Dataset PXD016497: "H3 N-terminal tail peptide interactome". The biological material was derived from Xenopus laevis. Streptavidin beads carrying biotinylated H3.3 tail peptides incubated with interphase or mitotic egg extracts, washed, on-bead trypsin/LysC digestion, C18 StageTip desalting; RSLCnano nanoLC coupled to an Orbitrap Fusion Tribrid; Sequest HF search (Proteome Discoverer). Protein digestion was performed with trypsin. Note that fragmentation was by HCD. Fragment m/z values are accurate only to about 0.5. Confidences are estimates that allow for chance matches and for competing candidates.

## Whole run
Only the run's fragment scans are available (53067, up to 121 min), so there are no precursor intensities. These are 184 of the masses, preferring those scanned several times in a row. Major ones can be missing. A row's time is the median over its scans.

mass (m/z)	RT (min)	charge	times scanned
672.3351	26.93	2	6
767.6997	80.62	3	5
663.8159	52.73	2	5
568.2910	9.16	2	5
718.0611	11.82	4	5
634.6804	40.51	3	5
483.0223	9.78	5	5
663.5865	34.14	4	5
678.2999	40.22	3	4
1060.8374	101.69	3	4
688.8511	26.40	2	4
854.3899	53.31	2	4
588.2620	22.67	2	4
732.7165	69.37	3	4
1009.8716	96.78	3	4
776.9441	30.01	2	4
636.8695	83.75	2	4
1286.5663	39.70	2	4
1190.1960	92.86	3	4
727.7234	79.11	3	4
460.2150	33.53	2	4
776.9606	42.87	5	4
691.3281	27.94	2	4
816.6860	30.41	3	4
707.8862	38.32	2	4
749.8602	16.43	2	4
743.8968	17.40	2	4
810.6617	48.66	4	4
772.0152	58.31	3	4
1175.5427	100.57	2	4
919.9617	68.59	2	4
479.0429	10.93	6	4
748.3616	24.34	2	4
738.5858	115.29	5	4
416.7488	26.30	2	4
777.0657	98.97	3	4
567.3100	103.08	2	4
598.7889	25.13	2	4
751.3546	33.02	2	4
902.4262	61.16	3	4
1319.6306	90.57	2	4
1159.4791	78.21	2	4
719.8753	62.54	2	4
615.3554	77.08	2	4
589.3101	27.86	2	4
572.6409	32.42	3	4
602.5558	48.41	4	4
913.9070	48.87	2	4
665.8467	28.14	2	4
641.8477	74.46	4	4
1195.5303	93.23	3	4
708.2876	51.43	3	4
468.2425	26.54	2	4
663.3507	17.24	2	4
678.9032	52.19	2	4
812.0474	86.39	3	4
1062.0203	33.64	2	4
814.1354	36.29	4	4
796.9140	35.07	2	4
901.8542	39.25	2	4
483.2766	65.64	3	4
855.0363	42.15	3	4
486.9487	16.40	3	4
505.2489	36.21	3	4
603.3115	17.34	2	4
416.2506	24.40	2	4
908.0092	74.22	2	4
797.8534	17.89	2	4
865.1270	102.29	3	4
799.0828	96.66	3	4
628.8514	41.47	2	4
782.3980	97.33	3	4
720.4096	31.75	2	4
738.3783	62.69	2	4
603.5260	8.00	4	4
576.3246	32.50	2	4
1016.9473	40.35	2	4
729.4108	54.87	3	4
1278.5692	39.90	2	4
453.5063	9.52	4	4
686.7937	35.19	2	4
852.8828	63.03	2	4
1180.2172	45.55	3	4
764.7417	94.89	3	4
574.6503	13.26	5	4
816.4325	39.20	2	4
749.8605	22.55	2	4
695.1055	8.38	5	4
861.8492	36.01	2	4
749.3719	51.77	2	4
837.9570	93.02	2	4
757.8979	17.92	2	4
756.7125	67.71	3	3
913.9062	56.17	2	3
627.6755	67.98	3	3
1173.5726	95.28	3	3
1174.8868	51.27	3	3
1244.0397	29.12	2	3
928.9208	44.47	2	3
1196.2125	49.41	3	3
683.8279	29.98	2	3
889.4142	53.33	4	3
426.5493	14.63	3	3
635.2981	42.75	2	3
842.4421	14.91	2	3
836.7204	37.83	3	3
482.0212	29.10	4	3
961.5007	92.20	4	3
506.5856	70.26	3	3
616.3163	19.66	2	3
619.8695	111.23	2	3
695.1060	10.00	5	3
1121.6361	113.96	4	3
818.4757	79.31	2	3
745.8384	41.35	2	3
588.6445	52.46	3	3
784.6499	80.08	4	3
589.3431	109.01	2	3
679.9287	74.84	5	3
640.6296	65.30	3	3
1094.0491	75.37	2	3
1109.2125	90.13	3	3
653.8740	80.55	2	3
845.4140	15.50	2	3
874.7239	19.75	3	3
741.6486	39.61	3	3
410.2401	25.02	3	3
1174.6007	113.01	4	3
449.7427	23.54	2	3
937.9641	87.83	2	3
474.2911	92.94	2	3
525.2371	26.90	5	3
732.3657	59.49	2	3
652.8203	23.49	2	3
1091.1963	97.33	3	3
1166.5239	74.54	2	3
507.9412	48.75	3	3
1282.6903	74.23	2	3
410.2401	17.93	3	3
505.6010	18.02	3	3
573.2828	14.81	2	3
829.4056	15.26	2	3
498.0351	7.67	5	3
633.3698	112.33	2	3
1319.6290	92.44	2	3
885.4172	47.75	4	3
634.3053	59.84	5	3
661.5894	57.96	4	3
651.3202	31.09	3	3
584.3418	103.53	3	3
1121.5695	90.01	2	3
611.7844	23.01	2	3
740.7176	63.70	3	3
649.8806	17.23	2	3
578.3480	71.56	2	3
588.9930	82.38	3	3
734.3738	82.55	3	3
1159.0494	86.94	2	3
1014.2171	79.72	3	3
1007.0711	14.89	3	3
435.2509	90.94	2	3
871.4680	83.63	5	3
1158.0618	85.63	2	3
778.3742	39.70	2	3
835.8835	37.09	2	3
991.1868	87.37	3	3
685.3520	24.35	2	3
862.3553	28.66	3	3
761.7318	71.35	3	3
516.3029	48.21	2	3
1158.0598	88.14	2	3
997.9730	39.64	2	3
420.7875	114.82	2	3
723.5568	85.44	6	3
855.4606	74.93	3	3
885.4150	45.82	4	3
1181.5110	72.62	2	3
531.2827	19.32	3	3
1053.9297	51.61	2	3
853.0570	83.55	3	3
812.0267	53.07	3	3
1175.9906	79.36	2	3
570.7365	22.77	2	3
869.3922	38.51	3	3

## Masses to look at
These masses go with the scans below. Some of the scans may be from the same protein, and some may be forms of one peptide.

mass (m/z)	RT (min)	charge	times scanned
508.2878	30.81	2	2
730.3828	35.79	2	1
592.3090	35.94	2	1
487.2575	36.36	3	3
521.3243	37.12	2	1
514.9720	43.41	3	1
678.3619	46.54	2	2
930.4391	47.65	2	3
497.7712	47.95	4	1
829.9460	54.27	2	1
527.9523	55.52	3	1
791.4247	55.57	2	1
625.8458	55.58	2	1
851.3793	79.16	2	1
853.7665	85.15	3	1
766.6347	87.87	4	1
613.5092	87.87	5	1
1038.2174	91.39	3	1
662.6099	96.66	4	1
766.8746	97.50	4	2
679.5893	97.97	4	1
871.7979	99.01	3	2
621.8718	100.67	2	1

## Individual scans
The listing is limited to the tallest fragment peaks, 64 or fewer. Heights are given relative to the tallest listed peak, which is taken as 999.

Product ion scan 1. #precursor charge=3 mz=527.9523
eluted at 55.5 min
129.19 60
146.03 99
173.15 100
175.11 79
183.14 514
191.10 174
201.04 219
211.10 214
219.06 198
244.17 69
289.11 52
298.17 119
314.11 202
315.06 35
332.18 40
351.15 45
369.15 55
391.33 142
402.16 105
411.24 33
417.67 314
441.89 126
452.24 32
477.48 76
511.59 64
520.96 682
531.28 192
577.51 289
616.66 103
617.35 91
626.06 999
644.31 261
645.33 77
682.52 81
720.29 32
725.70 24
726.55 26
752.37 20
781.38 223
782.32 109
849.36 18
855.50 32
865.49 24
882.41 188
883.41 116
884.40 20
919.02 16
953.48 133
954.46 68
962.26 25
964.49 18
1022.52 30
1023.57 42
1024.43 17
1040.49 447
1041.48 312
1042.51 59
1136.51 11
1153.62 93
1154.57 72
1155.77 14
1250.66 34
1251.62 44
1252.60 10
Assignment: MSLPISATHLEINR
Certainty: 99%
Other contenders: none close
From: acetyl-CoA carboxylase (LOC108715603, A0A1L8HZX3)
Labelled peaks:
175.11	y1 +R
289.11	y2 +N
402.16	y3 +I
531.28	y4 +E
644.31	y5 +L
781.38	y6 +H
391.33	y6++
882.41	y7 +T
441.89	y7++
953.48	y8 +A
477.48	y8++
1040.49	y9 +S
520.96	y9++
1153.62	y10 +I
577.51	y10++
1250.66	y11 +P
626.06	y11++
417.67	y11+++
682.52	y12++ +L
219.06	b2 +MS
332.18	b3 +L
351.15	b7++
865.49	y7-NH3
1022.52	y9-H2O
201.04	b2-H2O
314.11	b3-H2O
411.24	b4-H2O
191.10	a2
645.33	y5 isotope
782.32	y6 isotope
883.41	y7 isotope
954.46	y8 isotope
1041.48	y9 isotope
1154.57	y10 isotope

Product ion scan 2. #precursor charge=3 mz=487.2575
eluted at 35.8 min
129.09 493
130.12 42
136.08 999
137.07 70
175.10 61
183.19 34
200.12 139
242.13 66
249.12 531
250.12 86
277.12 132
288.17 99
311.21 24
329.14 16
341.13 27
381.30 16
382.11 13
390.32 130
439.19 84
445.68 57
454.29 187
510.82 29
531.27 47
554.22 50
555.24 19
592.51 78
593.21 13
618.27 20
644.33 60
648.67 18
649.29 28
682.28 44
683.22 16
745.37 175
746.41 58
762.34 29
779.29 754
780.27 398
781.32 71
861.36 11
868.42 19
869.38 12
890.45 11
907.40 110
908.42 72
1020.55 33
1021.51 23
Assignment: YLYLKPQDYTR
Certainty: 99%
Other contenders: none close
From: acetyl-CoA carboxylase (LOC108715603, A0A1L8HZX3)
Labelled peaks:
175.10	y1 +R
439.19	y3 +YT
554.22	y4 +D
682.28	y5 +Q
779.29	y6 +P
390.32	y6++
907.40	y7 +K
1020.55	y8 +L
510.82	y8++
592.51	y9++ +Y
649.29	y10++ +L
277.12	b2 +YL
1021.51	b8
762.34	y6-NH3
249.12	a2
136.08	immonium Y
555.24	y4 isotope
683.22	y5 isotope
780.27	y6 isotope
908.42	y7 isotope

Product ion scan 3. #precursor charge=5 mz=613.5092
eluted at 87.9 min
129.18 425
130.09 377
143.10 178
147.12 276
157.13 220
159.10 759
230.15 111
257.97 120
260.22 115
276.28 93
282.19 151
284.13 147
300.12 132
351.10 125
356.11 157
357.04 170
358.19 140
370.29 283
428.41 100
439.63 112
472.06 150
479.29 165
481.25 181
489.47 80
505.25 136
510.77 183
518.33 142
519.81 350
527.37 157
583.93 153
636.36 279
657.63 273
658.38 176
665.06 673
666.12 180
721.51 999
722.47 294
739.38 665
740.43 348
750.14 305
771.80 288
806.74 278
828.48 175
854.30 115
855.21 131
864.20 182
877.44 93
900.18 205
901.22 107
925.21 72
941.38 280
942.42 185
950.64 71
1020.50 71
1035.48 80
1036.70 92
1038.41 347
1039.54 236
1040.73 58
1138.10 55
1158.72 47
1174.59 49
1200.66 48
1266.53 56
Assignment: IGLAEELRHM[Oxidation]FQVAWNNPSDPYKGFK
Certainty: 98%
Other contenders: none close
From: acetyl-CoA carboxylase (LOC108715603, A0A1L8HZX3)
Labelled peaks:
147.12	y1 +K
351.10	y3 +GF
479.29	y4 +K
739.38	y6 +PY
370.29	y6++
854.30	y7 +D
941.38	y8 +S
1038.41	y9 +P
519.81	y9++
1266.53	y11 +NN
284.13	b3 +IGL
583.93	b10++
657.63	b11++ +F
721.51	b12++ +Q
806.74	b14++ +VA
129.18	y1-H2O
1020.50	y9-H2O
143.10	a2
159.10	immonium W
740.43	y6 isotope
942.42	y8 isotope
1039.54	y9 isotope

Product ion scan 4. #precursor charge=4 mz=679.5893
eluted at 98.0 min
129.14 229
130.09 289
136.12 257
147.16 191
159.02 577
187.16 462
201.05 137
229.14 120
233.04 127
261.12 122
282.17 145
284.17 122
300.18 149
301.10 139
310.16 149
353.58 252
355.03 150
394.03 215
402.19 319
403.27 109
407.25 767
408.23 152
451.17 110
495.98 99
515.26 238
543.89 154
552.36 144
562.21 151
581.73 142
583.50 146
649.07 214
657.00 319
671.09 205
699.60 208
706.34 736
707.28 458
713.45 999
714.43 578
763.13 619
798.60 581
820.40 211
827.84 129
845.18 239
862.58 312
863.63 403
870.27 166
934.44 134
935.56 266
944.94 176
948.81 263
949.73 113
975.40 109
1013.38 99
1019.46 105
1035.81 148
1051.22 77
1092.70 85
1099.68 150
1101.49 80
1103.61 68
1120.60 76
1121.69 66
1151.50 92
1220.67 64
Assignment: IGLAEELRHMFQVAWNNPSDPYK
Certainty: 99%
Other contenders: none close
From: acetyl-CoA carboxylase (LOC108715603, A0A1L8HZX3)
Labelled peaks:
147.16	y1 +K
310.16	y2 +Y
407.25	y3 +P
706.34	y6 +PSD
820.40	y7 +N
934.44	y8 +N
1120.60	y9 +W
284.17	b3 +IGL
1019.46	b9
713.45	b12++ +MFQ
763.13	b13++ +V
798.60	b14++ +A
948.81	b16++ +WN
129.14	y1-H2O
130.09	y1-NH3
1103.61	y9-NH3
136.12	immonium Y
159.02	immonium W
408.23	y3 isotope
1121.69	y9 isotope

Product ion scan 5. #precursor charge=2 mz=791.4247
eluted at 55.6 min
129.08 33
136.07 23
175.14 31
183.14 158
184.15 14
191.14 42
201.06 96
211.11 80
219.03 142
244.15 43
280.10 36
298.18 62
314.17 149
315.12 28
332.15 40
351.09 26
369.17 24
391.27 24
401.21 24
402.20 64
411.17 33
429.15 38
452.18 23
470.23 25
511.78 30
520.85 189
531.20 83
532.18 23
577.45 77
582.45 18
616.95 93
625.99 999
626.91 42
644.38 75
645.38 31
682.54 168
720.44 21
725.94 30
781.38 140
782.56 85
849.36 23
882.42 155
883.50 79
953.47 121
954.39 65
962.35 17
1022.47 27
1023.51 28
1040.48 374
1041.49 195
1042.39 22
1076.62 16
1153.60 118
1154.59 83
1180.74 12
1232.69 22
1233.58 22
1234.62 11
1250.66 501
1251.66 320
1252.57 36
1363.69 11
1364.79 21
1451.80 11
Same neutral mass as scan 1, in a different charge state and at about the same time. The peaks in common include that scan's y8, y9, y9++, y10, y10++, y11, y11++ and y12++.
Assignment: MSLPISATHLEINR
Certainty: 99%
Other contenders: none close
From: acetyl-CoA carboxylase (LOC108715603, A0A1L8HZX3)
Labelled peaks:
175.14	y1 +R
402.20	y3 +IN
531.20	y4 +E
644.38	y5 +L
781.38	y6 +H
882.42	y7 +T
953.47	y8 +A
1040.48	y9 +S
520.85	y9++
1153.60	y10 +I
577.45	y10++
1250.66	y11 +P
625.99	y11++
1363.69	y12 +L
682.54	y12++
725.94	y13++ +S
219.03	b2 +MS
332.15	b3 +L
429.15	b4 +P
1022.47	y9-H2O
511.78	y9-H2O++
1232.69	y11-H2O
1233.58	y11-NH3
616.95	y11-H2O++
201.06	b2-H2O
314.17	b3-H2O
411.17	b4-H2O
191.14	a2
401.21	a4
532.18	y4 isotope
645.38	y5 isotope
883.50	y7 isotope
954.39	y8 isotope
1041.49	y9 isotope
1154.59	y10 isotope
1234.62	y11-NH3 isotope
1251.66	y11 isotope

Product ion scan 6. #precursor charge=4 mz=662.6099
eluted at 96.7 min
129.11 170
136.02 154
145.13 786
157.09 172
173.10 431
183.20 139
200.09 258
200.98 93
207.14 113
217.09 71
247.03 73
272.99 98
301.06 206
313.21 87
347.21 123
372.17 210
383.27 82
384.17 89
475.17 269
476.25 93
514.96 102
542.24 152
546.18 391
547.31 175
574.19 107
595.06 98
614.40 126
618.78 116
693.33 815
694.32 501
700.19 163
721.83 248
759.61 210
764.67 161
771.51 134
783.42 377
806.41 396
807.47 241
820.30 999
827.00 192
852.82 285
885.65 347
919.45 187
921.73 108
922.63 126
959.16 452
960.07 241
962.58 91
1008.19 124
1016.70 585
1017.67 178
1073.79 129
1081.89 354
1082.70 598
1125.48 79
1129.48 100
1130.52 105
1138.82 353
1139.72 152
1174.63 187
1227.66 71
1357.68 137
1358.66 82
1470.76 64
Assignment: TAQAIMDFNKERLPLLIFANWR
Certainty: 99%
Other contenders: none close
From: acetyl-CoA carboxylase (LOC108715603, A0A1L8HZX3)
Labelled peaks:
475.17	y3 +NWR
546.18	y4 +A
693.33	y5 +F
347.21	y5++
806.41	y6 +I
919.45	y7 +L
700.19	y11++
764.67	y12++ +E
885.65	y14++ +NK
959.16	y15++ +F
1016.70	y16++ +D
1081.89	y17++ +M
721.83	y17+++
1138.82	y18++ +I
1174.63	y19++ +A
783.42	y19+++
173.10	b2 +TA
301.06	b3 +Q
372.17	b4 +A
921.73	b16++
157.09	y1-H2O
145.13	a2
759.61	y18+++ or b13++
1129.48	y9 or y18-H2O++
476.25	y3 isotope
547.31	y4 isotope
807.47	y6 isotope

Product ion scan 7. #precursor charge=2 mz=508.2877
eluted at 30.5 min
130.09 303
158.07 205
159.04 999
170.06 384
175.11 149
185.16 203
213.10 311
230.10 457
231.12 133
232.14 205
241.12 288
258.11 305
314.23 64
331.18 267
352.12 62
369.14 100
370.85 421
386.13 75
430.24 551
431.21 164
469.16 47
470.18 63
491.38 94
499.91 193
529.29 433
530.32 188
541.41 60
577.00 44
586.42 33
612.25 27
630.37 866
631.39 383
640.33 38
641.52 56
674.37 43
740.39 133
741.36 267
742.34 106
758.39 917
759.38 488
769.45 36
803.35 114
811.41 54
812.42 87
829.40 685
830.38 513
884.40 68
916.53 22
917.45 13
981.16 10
Assignment: WAQTVVVGR
Certainty: 99%
Other contenders: none close
From: acetyl-CoA carboxylase (LOC108715603, A0A1L8HZX3)
Labelled peaks:
175.11	y1 +R
232.14	y2 +G
331.18	y3 +V
430.24	y4 +V
529.29	y5 +V
630.37	y6 +T
758.39	y7 +Q
829.40	y8 +A
258.11	b2 +WA
386.13	b3 +Q
586.42	b5 +TV
158.07	y1-NH3
314.23	y3-NH3
612.25	y6-H2O
740.39	y7-H2O
741.36	y7-NH3
811.41	y8-H2O
812.42	y8-NH3
241.12	b2-NH3
369.14	b3-NH3
469.16	b4-H2O
470.18	b4-NH3
230.10	a2
431.21	y4 isotope
530.32	y5 isotope
631.39	y6 isotope
742.34	y7-NH3 isotope
759.38	y7 isotope

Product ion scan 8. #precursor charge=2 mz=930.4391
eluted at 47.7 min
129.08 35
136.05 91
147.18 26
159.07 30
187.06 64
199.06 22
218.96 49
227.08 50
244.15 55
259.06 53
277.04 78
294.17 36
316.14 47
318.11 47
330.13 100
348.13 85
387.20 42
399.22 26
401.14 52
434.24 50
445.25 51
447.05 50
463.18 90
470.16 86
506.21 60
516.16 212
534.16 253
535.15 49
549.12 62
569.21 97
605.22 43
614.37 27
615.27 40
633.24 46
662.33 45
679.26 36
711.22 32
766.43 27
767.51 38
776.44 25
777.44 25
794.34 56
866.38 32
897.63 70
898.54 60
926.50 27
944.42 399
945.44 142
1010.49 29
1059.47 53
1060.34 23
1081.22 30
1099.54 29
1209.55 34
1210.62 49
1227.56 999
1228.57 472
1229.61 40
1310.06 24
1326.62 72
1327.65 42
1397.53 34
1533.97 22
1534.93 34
Assignment: SVEM[Oxidation]AVPADPANLDSEAK
Certainty: 99%
Other contenders: none close
From: acetyl-CoA carboxylase (LOC108715603, A0A1L8HZX3)
Labelled peaks:
147.18	y1 +K
434.24	y4 +SEA
549.12	y5 +D
662.33	y6 +L
776.44	y7 +N
944.42	y9 +PA
1059.47	y10 +D
1227.56	y12 +PA
614.37	y12++
1326.62	y13 +V
187.06	b2 +SV
316.14	b3 +E
463.18	b4 +M[Oxidation]
534.16	b5 +A
633.24	b6 +V
129.08	y1-H2O
330.13	y3-NH3
926.50	y9-H2O
1209.55	y12-H2O
1210.62	y12-NH3
445.25	b4-H2O
516.16	b5-H2O
615.27	b6-H2O
159.07	a2
506.21	a5
605.22	a6
535.15	b5 isotope
945.44	y9 isotope
1060.34	y10 isotope
1228.57	y12 isotope
1327.65	y13 isotope

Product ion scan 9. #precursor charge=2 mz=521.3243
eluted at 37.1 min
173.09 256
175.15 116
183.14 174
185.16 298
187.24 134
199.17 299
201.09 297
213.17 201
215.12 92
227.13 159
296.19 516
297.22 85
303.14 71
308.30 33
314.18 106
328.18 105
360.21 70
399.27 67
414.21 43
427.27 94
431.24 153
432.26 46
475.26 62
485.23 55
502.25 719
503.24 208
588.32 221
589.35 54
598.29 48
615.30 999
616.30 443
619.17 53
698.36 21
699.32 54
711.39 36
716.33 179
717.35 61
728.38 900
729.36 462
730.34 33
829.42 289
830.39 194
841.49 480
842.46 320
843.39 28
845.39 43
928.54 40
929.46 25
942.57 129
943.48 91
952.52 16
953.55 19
Assignment: VTILIAQQR
Certainty: 99%
Other contenders: none close
From: acetyl-CoA carboxylase (LOC108715603, A0A1L8HZX3)
Labelled peaks:
175.15	y1 +R
303.14	y2 +Q
431.24	y3 +Q
502.25	y4 +A
615.30	y5 +I
308.30	y5++
728.38	y6 +L
841.49	y7 +I
942.57	y8 +T
201.09	b2 +VT
314.18	b3 +I
427.27	b4 +L
414.21	y3-NH3
485.23	y4-NH3
598.29	y5-NH3
183.14	b2-H2O
296.19	b3-H2O
173.09	a2
399.27	a4
432.26	y3 isotope
503.24	y4 isotope
616.30	y5 isotope
729.36	y6 isotope
842.46	y7 isotope
943.48	y8 isotope

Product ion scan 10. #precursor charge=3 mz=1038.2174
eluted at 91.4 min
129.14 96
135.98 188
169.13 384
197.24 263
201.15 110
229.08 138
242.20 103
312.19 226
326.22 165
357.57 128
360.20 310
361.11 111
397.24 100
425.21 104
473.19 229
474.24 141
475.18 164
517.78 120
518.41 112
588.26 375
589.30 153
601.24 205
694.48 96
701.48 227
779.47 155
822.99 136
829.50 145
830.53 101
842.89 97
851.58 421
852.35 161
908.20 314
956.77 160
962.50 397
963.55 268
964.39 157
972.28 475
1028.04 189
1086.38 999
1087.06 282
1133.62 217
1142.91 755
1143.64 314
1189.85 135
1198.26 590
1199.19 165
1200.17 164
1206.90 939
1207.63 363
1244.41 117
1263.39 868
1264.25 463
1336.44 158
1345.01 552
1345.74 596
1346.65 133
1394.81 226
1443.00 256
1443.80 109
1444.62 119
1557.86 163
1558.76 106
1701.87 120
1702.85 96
Assignment: IDPVYIQIVEQLGSPELTEGERKELEK
Certainty: 99%
Other contenders: none close
From: acetyl-CoA carboxylase (LOC108715603, A0A1L8HZX3)
Labelled peaks:
518.41	y4
1557.86	y13
779.47	y13++
822.99	y14++ +S
1701.87	y15 +G
851.58	y15++
908.20	y16++ +L
972.28	y17++ +Q
1086.38	y19++ +VE
1142.91	y20++ +I
1206.90	y21++ +Q
1263.39	y22++ +I
1345.01	y23++ +Y
1443.00	y25++ +PV
962.50	y25+++
229.08	b2 +ID
326.22	b3 +P
425.21	b4 +V
588.26	b5 +Y
701.48	b6 +I
829.50	b7 +Q
129.14	y1-H2O
1133.62	y20-H2O++
201.15	a2
397.24	a4
135.98	immonium Y
589.30	b5 isotope
1558.76	y13 isotope
1702.85	y15 isotope

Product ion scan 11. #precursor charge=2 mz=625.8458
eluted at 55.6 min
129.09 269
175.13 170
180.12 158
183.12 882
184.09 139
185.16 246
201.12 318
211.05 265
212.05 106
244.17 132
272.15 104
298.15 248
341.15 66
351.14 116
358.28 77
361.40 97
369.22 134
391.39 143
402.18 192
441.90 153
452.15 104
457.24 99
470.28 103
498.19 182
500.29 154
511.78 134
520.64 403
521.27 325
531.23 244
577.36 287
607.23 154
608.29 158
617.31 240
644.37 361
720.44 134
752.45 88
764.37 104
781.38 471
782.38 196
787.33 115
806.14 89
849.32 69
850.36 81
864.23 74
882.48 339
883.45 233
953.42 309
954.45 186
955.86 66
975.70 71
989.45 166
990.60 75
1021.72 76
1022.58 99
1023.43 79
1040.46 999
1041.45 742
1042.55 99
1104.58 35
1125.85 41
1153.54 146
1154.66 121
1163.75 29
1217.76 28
Compared with scan 5, the neutral mass is about 331.16 Da lighter. Recurring here: that scan's y5, y6, y7, y8, y9, y9++, y10 and y10++.
Assignment: PISATHLEINR
Certainty: 99%
Other contenders: none close
From: acetyl-CoA carboxylase (LOC108715603, A0A1L8HZX3)
Labelled peaks:
175.13	y1 +R
402.18	y3 +IN
531.23	y4 +E
644.37	y5 +L
781.38	y6 +H
391.39	y6++
882.48	y7 +T
441.90	y7++
953.42	y8 +A
1040.46	y9 +S
520.64	y9++
1153.54	y10 +I
577.36	y10++
211.05	b2 +PI
298.15	b3 +S
369.22	b4 +A
470.28	b5 +T
607.23	b6 +H
720.44	b7 +L
849.32	b8 +E
272.15	y2-NH3
764.37	y6-NH3
351.14	b4-H2O
452.15	b5-H2O
183.12	a2
341.15	a4
782.38	y6 isotope
883.45	y7 isotope
954.45	y8 isotope
1041.45	y9 isotope
1154.66	y10 isotope

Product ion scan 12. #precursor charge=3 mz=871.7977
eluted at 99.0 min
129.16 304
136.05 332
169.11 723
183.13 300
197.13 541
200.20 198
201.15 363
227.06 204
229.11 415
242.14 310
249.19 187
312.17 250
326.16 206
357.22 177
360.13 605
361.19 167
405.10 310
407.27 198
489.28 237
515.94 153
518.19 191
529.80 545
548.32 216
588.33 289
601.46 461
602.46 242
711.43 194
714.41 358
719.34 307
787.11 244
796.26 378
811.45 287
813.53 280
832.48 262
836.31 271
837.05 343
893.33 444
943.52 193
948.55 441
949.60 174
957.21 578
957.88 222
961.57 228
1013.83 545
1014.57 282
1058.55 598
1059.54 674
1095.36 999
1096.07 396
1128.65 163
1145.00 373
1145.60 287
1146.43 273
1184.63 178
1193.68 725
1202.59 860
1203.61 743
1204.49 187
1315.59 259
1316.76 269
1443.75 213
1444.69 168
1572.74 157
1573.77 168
Compared with scan 10, this peptide measures about 499.26 Da lighter. Recurring here: that scan's b2, b3 and b5. Moved by the same mass, divided by the ion's charge: that scan's y13 to 1058.55 (y9 here), y13++ to 529.80 (y9++ here), y15 to 1202.59 (y11 here), y19++ to 836.31 (y15++ here), y20++ to 893.33 (y16++ here).
Assignment: IDPVYIQIVEQLGSPELTEGERK
Certainty: 99%
Other contenders: none close
From: acetyl-CoA carboxylase (LOC108715603, A0A1L8HZX3)
Labelled peaks:
489.28	y4
719.34	y6 +TE
360.13	y6++
832.48	y7 +L
961.57	y8 +E
1058.55	y9 +P
529.80	y9++
1145.60	y10 +S
1202.59	y11 +G
1315.59	y12 +L
1443.75	y13 +Q
1572.74	y14 +E
787.11	y14++
836.31	y15++ +V
893.33	y16++ +I
957.21	y17++ +Q
1013.83	y18++ +I
1095.36	y19++ +Y
1145.00	y20++ +V
229.11	b2 +ID
326.16	b3 +P
588.33	b5 +VY
129.16	y1-H2O
943.52	y8-H2O
1128.65	y10-NH3
407.27	b4-H2O
811.45	b7-H2O
201.15	a2
136.05	immonium Y
1203.61	y11 isotope
1316.76	y12 isotope
1444.69	y13 isotope
1573.77	y14 isotope

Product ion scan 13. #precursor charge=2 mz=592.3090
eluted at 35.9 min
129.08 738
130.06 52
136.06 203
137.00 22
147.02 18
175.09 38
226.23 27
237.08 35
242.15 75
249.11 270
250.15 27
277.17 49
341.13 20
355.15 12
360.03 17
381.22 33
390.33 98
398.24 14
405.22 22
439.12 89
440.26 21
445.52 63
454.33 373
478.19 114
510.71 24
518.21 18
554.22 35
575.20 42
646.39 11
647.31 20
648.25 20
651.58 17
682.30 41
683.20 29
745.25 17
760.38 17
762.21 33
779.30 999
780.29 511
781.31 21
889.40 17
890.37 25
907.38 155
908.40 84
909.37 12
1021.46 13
Against scan 2, this peptide measures about 276.15 Da lighter. Recurring here: scan 2's y1, y3, y4, y5, y6, y6++, y7 and y8++. Moved by the same mass, divided by the ion's charge: scan 2's y9++ to 454.33 (y7++ here).
Assignment: YLKPQDYTR
Certainty: 99%
Other contenders: none close
From: acetyl-CoA carboxylase (LOC108715603, A0A1L8HZX3)
Labelled peaks:
175.09	y1 +R
439.12	y3 +YT
554.22	y4 +D
682.30	y5 +Q
779.30	y6 +P
390.33	y6++
907.38	y7 +K
454.33	y7++
510.71	y8++ +L
277.17	b2 +YL
405.22	b3 +K
762.21	y6-NH3
381.22	y6-H2O++
889.40	y7-H2O
249.11	a2
440.26	y3 isotope
780.29	y6 isotope

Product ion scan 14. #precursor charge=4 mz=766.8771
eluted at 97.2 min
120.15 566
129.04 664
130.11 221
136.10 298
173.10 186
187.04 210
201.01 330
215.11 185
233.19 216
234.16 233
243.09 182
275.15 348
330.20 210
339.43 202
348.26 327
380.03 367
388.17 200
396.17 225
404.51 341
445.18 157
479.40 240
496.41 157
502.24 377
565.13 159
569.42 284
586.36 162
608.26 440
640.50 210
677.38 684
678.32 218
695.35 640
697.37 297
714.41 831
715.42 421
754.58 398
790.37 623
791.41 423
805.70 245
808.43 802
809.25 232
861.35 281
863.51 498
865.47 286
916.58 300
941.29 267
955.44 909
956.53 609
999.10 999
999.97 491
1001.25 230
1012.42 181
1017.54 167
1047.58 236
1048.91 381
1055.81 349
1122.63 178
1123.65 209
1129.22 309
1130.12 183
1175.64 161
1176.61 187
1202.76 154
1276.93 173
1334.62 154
Assignment: HNQVESIFLSAIDLYGHQFC[Trioxidation]PDNLKK
Certainty: 90%
Other contenders: none close
From: acetyl-CoA carboxylase (LOC108715603, A0A1L8HZX3)
Labelled peaks:
275.15	y2 +KK
388.17	y3 +L
502.24	y4 +N
714.41	y6 +PD
865.47	y7 +C[Trioxidation]
1012.42	y8 +F
1334.62	y11 +GHQ
805.70	y13++ +LY
863.51	y14++ +D
999.10	y17++ +SAI
1055.81	y18++ +L
1129.22	y19++ +F
380.03	b3 +HNQ
608.26	b5 +VE
695.35	b6 +S
348.26	b6++
808.43	b7 +I
129.04	y1-H2O
697.37	y6-NH3
234.16	b2-H2O
790.37	b7-H2O
955.44	b8 or y16++
120.15	immonium F
136.10	immonium Y
715.42	y6 isotope
809.25	b7 isotope

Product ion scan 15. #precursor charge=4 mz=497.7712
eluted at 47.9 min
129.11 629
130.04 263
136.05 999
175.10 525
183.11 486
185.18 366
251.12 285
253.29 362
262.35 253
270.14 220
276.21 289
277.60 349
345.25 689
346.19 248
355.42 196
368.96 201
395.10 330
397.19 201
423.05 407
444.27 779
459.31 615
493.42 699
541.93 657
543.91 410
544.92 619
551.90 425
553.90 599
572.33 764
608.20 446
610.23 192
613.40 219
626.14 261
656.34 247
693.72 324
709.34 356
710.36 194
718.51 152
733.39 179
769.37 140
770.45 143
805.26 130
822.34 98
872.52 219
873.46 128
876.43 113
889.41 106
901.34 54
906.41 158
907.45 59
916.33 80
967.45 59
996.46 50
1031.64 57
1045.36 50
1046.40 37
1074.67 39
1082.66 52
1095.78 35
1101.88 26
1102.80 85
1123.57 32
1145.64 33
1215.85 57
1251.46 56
Assignment: LREEQLLPIYHQVAVR + an aluminium ion in place of three protons (+23.958 Da) (site open)
Certainty: 90%
Other contenders: none close
From: acetyl-CoA carboxylase (LOC108715603, A0A1L8HZX3)
Labelled peaks:
175.10	y1 +R
345.25	y3 +AV
444.27	y4 +V
572.33	y5 +Q
709.34	y6 +H
355.42	y6++
872.52	y7 +Y
1082.66	y9 +PI
541.93	y9++
270.14	b2 +LR
423.05	b3 +E[Cation:Al]
397.19	b6++ +EQL
906.41	b7 +L
822.34	b13++
889.41	b7-NH3
395.10	a3
136.05	immonium Y
710.36	y6 isotope
873.46	y7 isotope

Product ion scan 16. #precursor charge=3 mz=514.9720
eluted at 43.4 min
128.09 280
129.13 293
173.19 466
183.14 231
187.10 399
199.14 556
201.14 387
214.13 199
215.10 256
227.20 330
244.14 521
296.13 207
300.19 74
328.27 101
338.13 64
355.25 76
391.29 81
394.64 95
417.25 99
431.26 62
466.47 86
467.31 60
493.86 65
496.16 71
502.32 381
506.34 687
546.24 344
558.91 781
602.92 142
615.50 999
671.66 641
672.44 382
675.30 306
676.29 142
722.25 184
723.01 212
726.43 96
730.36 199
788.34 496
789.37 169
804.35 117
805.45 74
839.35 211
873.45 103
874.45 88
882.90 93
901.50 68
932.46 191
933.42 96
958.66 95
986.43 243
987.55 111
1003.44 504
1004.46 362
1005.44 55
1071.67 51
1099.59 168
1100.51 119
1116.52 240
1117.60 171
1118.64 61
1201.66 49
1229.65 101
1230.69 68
Against scan 9, the neutral mass is about 501.26 Da heavier. The peaks in common include that scan's b2. Shifted by that mass, divided by the ion's charge: scan 9's y2 to 804.35 (y6 here), y3 to 932.46 (y7 here), y4 to 1003.44 (y8 here), y5 to 1116.52 (y9 here), y5++ to 558.91 (y9++ here).
Assignment: VTILIAQQREFPK
Certainty: 99%
Other contenders: none close
From: acetyl-CoA carboxylase (LOC108715603, A0A1L8HZX3)
Labelled peaks:
244.14	y2 +PK
391.29	y3 +F
804.35	y6 +QRE
932.46	y7 +Q
1003.44	y8 +A
502.32	y8++
1116.52	y9 +I
558.91	y9++
1229.65	y10 +L
615.50	y10++
671.66	y11++ +I
722.25	y12++ +T
201.14	b2 +VT
214.13	b4++ +IL
129.13	y1-H2O
986.43	y8-NH3
1099.59	y9-NH3
183.14	b2-H2O
296.13	b3-H2O
173.19	a2
805.45	y6 isotope
933.42	y7 isotope
987.55	y8-NH3 isotope
1004.46	y8 isotope
1100.51	y9-NH3 isotope
1117.60	y9 isotope
1230.69	y10 isotope

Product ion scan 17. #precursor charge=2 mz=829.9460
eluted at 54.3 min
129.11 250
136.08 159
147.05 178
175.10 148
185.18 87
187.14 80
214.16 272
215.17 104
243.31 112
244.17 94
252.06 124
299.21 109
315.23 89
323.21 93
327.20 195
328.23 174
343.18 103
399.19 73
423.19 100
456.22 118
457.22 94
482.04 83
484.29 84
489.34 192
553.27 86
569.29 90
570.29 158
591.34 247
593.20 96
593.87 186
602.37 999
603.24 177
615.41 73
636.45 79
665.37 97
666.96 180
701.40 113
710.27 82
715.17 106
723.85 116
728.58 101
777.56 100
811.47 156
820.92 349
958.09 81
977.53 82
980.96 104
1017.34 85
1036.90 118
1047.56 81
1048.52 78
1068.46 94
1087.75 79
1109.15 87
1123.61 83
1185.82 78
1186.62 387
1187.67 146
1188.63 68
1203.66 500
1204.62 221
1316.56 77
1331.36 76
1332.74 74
Assignment: GGVLEPEGTVEIRFR
Certainty: 99%
Other contenders: none close
From: acetyl-CoA carboxylase (LOC108715603, A0A1L8HZX3)
Labelled peaks:
175.10	y1 +R
591.34	y4 +IRF
977.53	y8
489.34	y8++
1203.66	y10 +PE
602.37	y10++
1332.74	y11 +E
666.96	y11++
214.16	b3 +GGV
327.20	b4 +L
456.22	b5 +E
553.27	b6 +P
1068.46	b11
1185.82	y10-H2O
1186.62	y10-NH3
299.21	a4
820.92	precursor-H2O++
1187.67	y10-NH3 isotope
1204.62	y10 isotope

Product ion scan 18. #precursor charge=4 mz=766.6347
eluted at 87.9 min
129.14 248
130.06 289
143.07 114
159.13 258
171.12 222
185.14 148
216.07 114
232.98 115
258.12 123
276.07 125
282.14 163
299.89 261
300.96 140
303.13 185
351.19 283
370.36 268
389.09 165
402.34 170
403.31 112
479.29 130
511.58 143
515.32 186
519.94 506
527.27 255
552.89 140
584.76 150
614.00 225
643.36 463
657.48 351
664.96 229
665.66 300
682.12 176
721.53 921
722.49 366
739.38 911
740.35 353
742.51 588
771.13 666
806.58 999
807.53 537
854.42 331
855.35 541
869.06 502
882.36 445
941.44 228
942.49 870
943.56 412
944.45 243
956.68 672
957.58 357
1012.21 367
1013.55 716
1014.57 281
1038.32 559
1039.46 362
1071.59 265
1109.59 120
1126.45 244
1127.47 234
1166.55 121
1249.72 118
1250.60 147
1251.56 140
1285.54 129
Same neutral mass as scan 3, in a different charge state and at about the same time. Recurring here: that scan's y3, y4, y6, y6++, y7, y8, y9 and y9++.
Assignment: IGLAEELRHM[Oxidation]FQVAWNNPSDPYKGFK
Certainty: 99%
Other contenders: none close
From: acetyl-CoA carboxylase (LOC108715603, A0A1L8HZX3)
Labelled peaks:
351.19	y3 +GFK
479.29	y4 +K
739.38	y6 +PY
370.36	y6++
854.42	y7 +D
941.44	y8 +S
1038.32	y9 +P
519.94	y9++
171.12	b2 +IG
882.36	b8
1166.55	b10 +HM[Oxidation]
657.48	b11++ +F
721.53	b12++ +Q
771.13	b13++ +V
806.58	b14++ +A
956.68	b16++ +WN
1013.55	b17++ +N
130.06	y1-NH3
276.07	y2-H2O
143.07	a2
1285.54	a11
159.13	immonium W
740.35	y6 isotope
1039.46	y9 isotope

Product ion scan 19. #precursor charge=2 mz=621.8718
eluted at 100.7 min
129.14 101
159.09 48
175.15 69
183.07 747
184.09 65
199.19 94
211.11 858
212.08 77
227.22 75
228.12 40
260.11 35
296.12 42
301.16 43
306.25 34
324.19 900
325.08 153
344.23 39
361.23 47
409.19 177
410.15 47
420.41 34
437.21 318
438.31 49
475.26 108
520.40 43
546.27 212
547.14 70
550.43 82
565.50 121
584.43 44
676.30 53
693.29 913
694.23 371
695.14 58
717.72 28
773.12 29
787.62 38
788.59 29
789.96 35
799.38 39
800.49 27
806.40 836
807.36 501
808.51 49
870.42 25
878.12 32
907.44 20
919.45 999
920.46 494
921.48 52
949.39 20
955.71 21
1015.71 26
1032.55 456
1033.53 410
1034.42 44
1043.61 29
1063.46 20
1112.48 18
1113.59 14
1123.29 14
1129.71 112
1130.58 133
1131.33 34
Against scan 6, this peptide measures about 1404.68 Da lighter. Recurring here: that scan's y3, y4, y5, y6 and y7.
Assignment: LPLLIFANWR
Certainty: 99%
Other contenders: none close
From: acetyl-CoA carboxylase (LOC108715603, A0A1L8HZX3)
Labelled peaks:
175.15	y1 +R
361.23	y2 +W
475.26	y3 +N
546.27	y4 +A
693.29	y5 +F
806.40	y6 +I
919.45	y7 +L
1032.55	y8 +L
1129.71	y9 +P
565.50	y9++
211.11	b2 +LP
324.19	b3 +L
437.21	b4 +L
550.43	b5 +I
344.23	y2-NH3
676.30	y5-NH3
306.25	b3-H2O
183.07	a2
296.12	a3
409.19	a4
159.09	immonium W
438.31	b4 isotope
547.14	y4 isotope
694.23	y5 isotope
807.36	y6 isotope
920.46	y7 isotope

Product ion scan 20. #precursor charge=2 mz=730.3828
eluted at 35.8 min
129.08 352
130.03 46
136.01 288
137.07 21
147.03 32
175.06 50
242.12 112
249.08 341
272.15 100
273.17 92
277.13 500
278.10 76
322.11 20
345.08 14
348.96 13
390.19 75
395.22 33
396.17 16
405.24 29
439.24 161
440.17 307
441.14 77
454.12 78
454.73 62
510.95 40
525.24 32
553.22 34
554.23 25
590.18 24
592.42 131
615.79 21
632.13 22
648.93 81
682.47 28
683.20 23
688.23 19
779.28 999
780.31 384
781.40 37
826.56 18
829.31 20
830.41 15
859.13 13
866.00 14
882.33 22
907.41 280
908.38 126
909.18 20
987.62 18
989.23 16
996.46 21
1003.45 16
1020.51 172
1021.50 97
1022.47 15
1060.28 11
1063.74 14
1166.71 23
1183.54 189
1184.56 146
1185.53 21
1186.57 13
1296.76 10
The same neutral mass as scan 2, at another charge and at about the same time. The peaks in common include that scan's y3, y4, y6, y7, y8, y8++, y9++ and y10++.
Assignment: YLYLKPQDYTR
Certainty: 99%
Other contenders: none close
From: acetyl-CoA carboxylase (LOC108715603, A0A1L8HZX3)
Labelled peaks:
175.06	y1 +R
439.24	y3 +YT
554.23	y4 +D
779.28	y6 +PQ
907.41	y7 +K
454.73	y7++
1020.51	y8 +L
510.95	y8++
1183.54	y9 +Y
592.42	y9++
648.93	y10++ +L
277.13	b2 +YL
440.17	b3 +Y
553.22	b4 +L
1021.50	b8
249.08	a2
525.24	a4
441.14	b3 isotope
780.31	y6 isotope
908.38	y7 isotope
1022.47	b8 isotope

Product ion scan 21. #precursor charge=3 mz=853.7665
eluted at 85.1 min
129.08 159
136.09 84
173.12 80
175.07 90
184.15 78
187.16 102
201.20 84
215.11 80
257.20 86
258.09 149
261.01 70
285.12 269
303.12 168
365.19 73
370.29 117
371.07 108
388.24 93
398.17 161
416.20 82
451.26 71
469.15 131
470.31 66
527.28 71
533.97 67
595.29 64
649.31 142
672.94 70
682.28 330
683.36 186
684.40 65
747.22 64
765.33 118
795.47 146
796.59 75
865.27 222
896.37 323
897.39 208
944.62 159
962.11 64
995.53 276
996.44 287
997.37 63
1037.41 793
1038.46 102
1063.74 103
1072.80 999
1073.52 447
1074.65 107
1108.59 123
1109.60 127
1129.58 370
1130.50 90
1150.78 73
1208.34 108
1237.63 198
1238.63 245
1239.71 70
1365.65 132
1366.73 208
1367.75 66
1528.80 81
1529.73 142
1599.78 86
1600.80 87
Assignment: GSGTIAGESSLAYKEIVTISMVSCR
Certainty: 99%
Other contenders: none close
From: acetyl-CoA carboxylase (LOC108715603, A0A1L8HZX3)
Labelled peaks:
175.07	y1 +R
365.19	y3 +SC
595.29	y5 +MV
682.28	y6 +S
795.47	y7 +I
896.37	y8 +T
995.53	y9 +V
1108.59	y10 +I
1237.63	y11 +E
1365.65	y12 +K
1528.80	y13 +Y
765.33	y13++
1599.78	y14 +A
533.97	y14+++
672.94	y18+++
1037.41	y19++ +G
1072.80	y20++ +A
1208.34	y23++ +GTI
303.12	b4
416.20	b5 +I
261.01	y2-NH3
1063.74	y20-H2O++
184.15	b3-H2O
285.12	b4-H2O
469.15	b6-H2O
527.28	b7-NH3
388.24	a5
398.17	b5-H2O or y7++
136.09	immonium Y
796.59	y7 isotope
897.39	y8 isotope
1600.80	y14 isotope

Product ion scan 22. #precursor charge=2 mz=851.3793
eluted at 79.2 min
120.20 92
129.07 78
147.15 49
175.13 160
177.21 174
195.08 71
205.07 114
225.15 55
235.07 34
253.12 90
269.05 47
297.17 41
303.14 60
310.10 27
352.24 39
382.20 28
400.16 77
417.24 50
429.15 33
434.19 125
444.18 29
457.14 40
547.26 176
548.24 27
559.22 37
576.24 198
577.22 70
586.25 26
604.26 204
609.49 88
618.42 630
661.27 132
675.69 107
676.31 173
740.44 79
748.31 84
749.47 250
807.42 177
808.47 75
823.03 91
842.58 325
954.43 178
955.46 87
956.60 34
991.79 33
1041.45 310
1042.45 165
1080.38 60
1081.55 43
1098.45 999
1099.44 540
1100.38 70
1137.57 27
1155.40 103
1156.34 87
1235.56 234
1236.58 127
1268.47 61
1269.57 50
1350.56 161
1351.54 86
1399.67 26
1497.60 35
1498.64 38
Assignment: GFFDHGSFMEIMQR
Certainty: 99%
Other contenders: none close
From: acetyl-CoA carboxylase (LOC108715603, A0A1L8HZX3)
Labelled peaks:
175.13	y1 +R
303.14	y2 +Q
434.19	y3 +M
547.26	y4 +I
676.31	y5 +E
807.42	y6 +M
954.43	y7 +F
1041.45	y8 +S
1098.45	y9 +G
1235.56	y10 +H
618.42	y10++
1350.56	y11 +D
675.69	y11++
1497.60	y12 +F
749.47	y12++
823.03	y13++ +F
205.07	b2 +GF
352.24	b3 +F
604.26	b5 +DH
661.27	b6 +G
748.31	b7 +S
1155.40	b10 +FME
1268.47	b11 +I
1399.67	b12 +M
417.24	y3-NH3
1080.38	y9-H2O
609.49	y10-H2O++
740.44	y12-H2O++
586.25	b5-H2O
177.21	a2
576.24	a5
842.58	precursor-H2O++
120.20	immonium F
548.24	y4 isotope
808.47	y6 isotope
955.46	y7 isotope
1042.45	y8 isotope
1099.44	y9 isotope
1156.34	b10 isotope
1236.58	y10 isotope
1269.57	b11 isotope
1351.54	y11 isotope
1498.64	y12 isotope

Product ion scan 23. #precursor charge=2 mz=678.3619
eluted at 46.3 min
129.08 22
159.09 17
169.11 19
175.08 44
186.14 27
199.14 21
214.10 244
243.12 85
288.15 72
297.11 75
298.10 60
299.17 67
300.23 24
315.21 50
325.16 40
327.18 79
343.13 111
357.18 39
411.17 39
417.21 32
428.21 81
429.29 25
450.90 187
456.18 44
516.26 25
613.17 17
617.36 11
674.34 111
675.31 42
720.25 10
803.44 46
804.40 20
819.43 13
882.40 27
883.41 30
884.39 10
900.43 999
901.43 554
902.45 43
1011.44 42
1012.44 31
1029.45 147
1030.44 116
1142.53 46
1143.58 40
Against scan 17, this peptide measures about 303.17 Da lighter. Recurring here: scan 17's b3, b4, b5 and y1. Moved by the same mass, divided by the ion's charge: that scan's y4 to 288.15 (y2 here), y8 to 674.34 (y6 here), y10 to 900.43 (y8 here), y10++ to 450.90 (y8++ here), y11 to 1029.45 (y9 here).
Assignment: GGVLEPEGTVEIR
Certainty: 99%
Other contenders: none close
From: acetyl-CoA carboxylase (LOC108715603, A0A1L8HZX3)
Labelled peaks:
175.08	y1 +R
288.15	y2 +I
417.21	y3 +E
516.26	y4 +V
617.36	y5 +T
674.34	y6 +G
803.44	y7 +E
900.43	y8 +P
450.90	y8++
1029.45	y9 +E
1142.53	y10 +L
214.10	b3 +GGV
327.18	b4 +L
456.18	b5 +E
882.40	y8-H2O
883.41	y8-NH3
1011.44	y9-H2O
186.14	a3
299.17	a4
428.21	a5
675.31	y6 isotope
804.40	y7 isotope
884.39	y8-NH3 isotope
901.43	y8 isotope
1030.44	y9 isotope
1143.58	y10 isotope

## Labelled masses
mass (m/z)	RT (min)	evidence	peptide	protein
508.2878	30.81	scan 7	WAQTVVVGR	acetyl-CoA carboxylase (A0A1L8HZX3)
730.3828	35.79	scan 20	YLYLKPQDYTR	acetyl-CoA carboxylase (A0A1L8HZX3)
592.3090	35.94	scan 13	YLKPQDYTR	acetyl-CoA carboxylase (A0A1L8HZX3)
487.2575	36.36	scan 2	YLYLKPQDYTR	acetyl-CoA carboxylase (A0A1L8HZX3)
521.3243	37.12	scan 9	VTILIAQQR	acetyl-CoA carboxylase (A0A1L8HZX3)
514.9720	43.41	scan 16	VTILIAQQREFPK	acetyl-CoA carboxylase (A0A1L8HZX3)
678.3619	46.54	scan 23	GGVLEPEGTVEIR	acetyl-CoA carboxylase (A0A1L8HZX3)
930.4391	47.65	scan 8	SVEM[Oxidation]AVPADPANLDSEAK	acetyl-CoA carboxylase (A0A1L8HZX3)
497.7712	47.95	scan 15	LREEQLLPIYHQVAVR with an aluminium ion in place of three protons (+23.958 Da); the site is not settled	acetyl-CoA carboxylase (A0A1L8HZX3)
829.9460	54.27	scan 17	GGVLEPEGTVEIRFR	acetyl-CoA carboxylase (A0A1L8HZX3)
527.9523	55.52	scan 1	MSLPISATHLEINR	acetyl-CoA carboxylase (A0A1L8HZX3)
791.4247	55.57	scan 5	MSLPISATHLEINR	acetyl-CoA carboxylase (A0A1L8HZX3)
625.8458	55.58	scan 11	PISATHLEINR	acetyl-CoA carboxylase (A0A1L8HZX3)
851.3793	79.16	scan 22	GFFDHGSFMEIMQR	acetyl-CoA carboxylase (A0A1L8HZX3)
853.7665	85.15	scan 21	GSGTIAGESSLAYKEIVTISMVSCR	acetyl-CoA carboxylase (A0A1L8HZX3)
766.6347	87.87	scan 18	IGLAEELRHM[Oxidation]FQVAWNNPSDPYKGFK	acetyl-CoA carboxylase (A0A1L8HZX3)
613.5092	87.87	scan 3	IGLAEELRHM[Oxidation]FQVAWNNPSDPYKGFK	acetyl-CoA carboxylase (A0A1L8HZX3)
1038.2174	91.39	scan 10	IDPVYIQIVEQLGSPELTEGERKELEK	acetyl-CoA carboxylase (A0A1L8HZX3)
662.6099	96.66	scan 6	TAQAIMDFNKERLPLLIFANWR	acetyl-CoA carboxylase (A0A1L8HZX3)
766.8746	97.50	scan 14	HNQVESIFLSAIDLYGHQFC[Trioxidation]PDNLKK	acetyl-CoA carboxylase (A0A1L8HZX3)
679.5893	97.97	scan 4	IGLAEELRHMFQVAWNNPSDPYK	acetyl-CoA carboxylase (A0A1L8HZX3)
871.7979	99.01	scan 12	IDPVYIQIVEQLGSPELTEGERK	acetyl-CoA carboxylase (A0A1L8HZX3)
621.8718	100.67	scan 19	LPLLIFANWR	acetyl-CoA carboxylase (A0A1L8HZX3)

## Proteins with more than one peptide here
- Scans 1, 2, 3, 4, 5, 6, 7, 8, 9, 10, 11, 12, 13, 14, 15, 16, 17, 18, 19, 20, 21, 22 and 23: 20 peptides of acetyl-CoA carboxylase (LOC108715603, A0A1L8HZX3). These scans cover residues 1200-1225, 1303-1316, 1429-1441, 1803-1839, 1878-1902, 2032-2054, 2071-2088, 2105-2126, 2194-2208, 2219-2245 and 2249-2264 of its 2426 residues.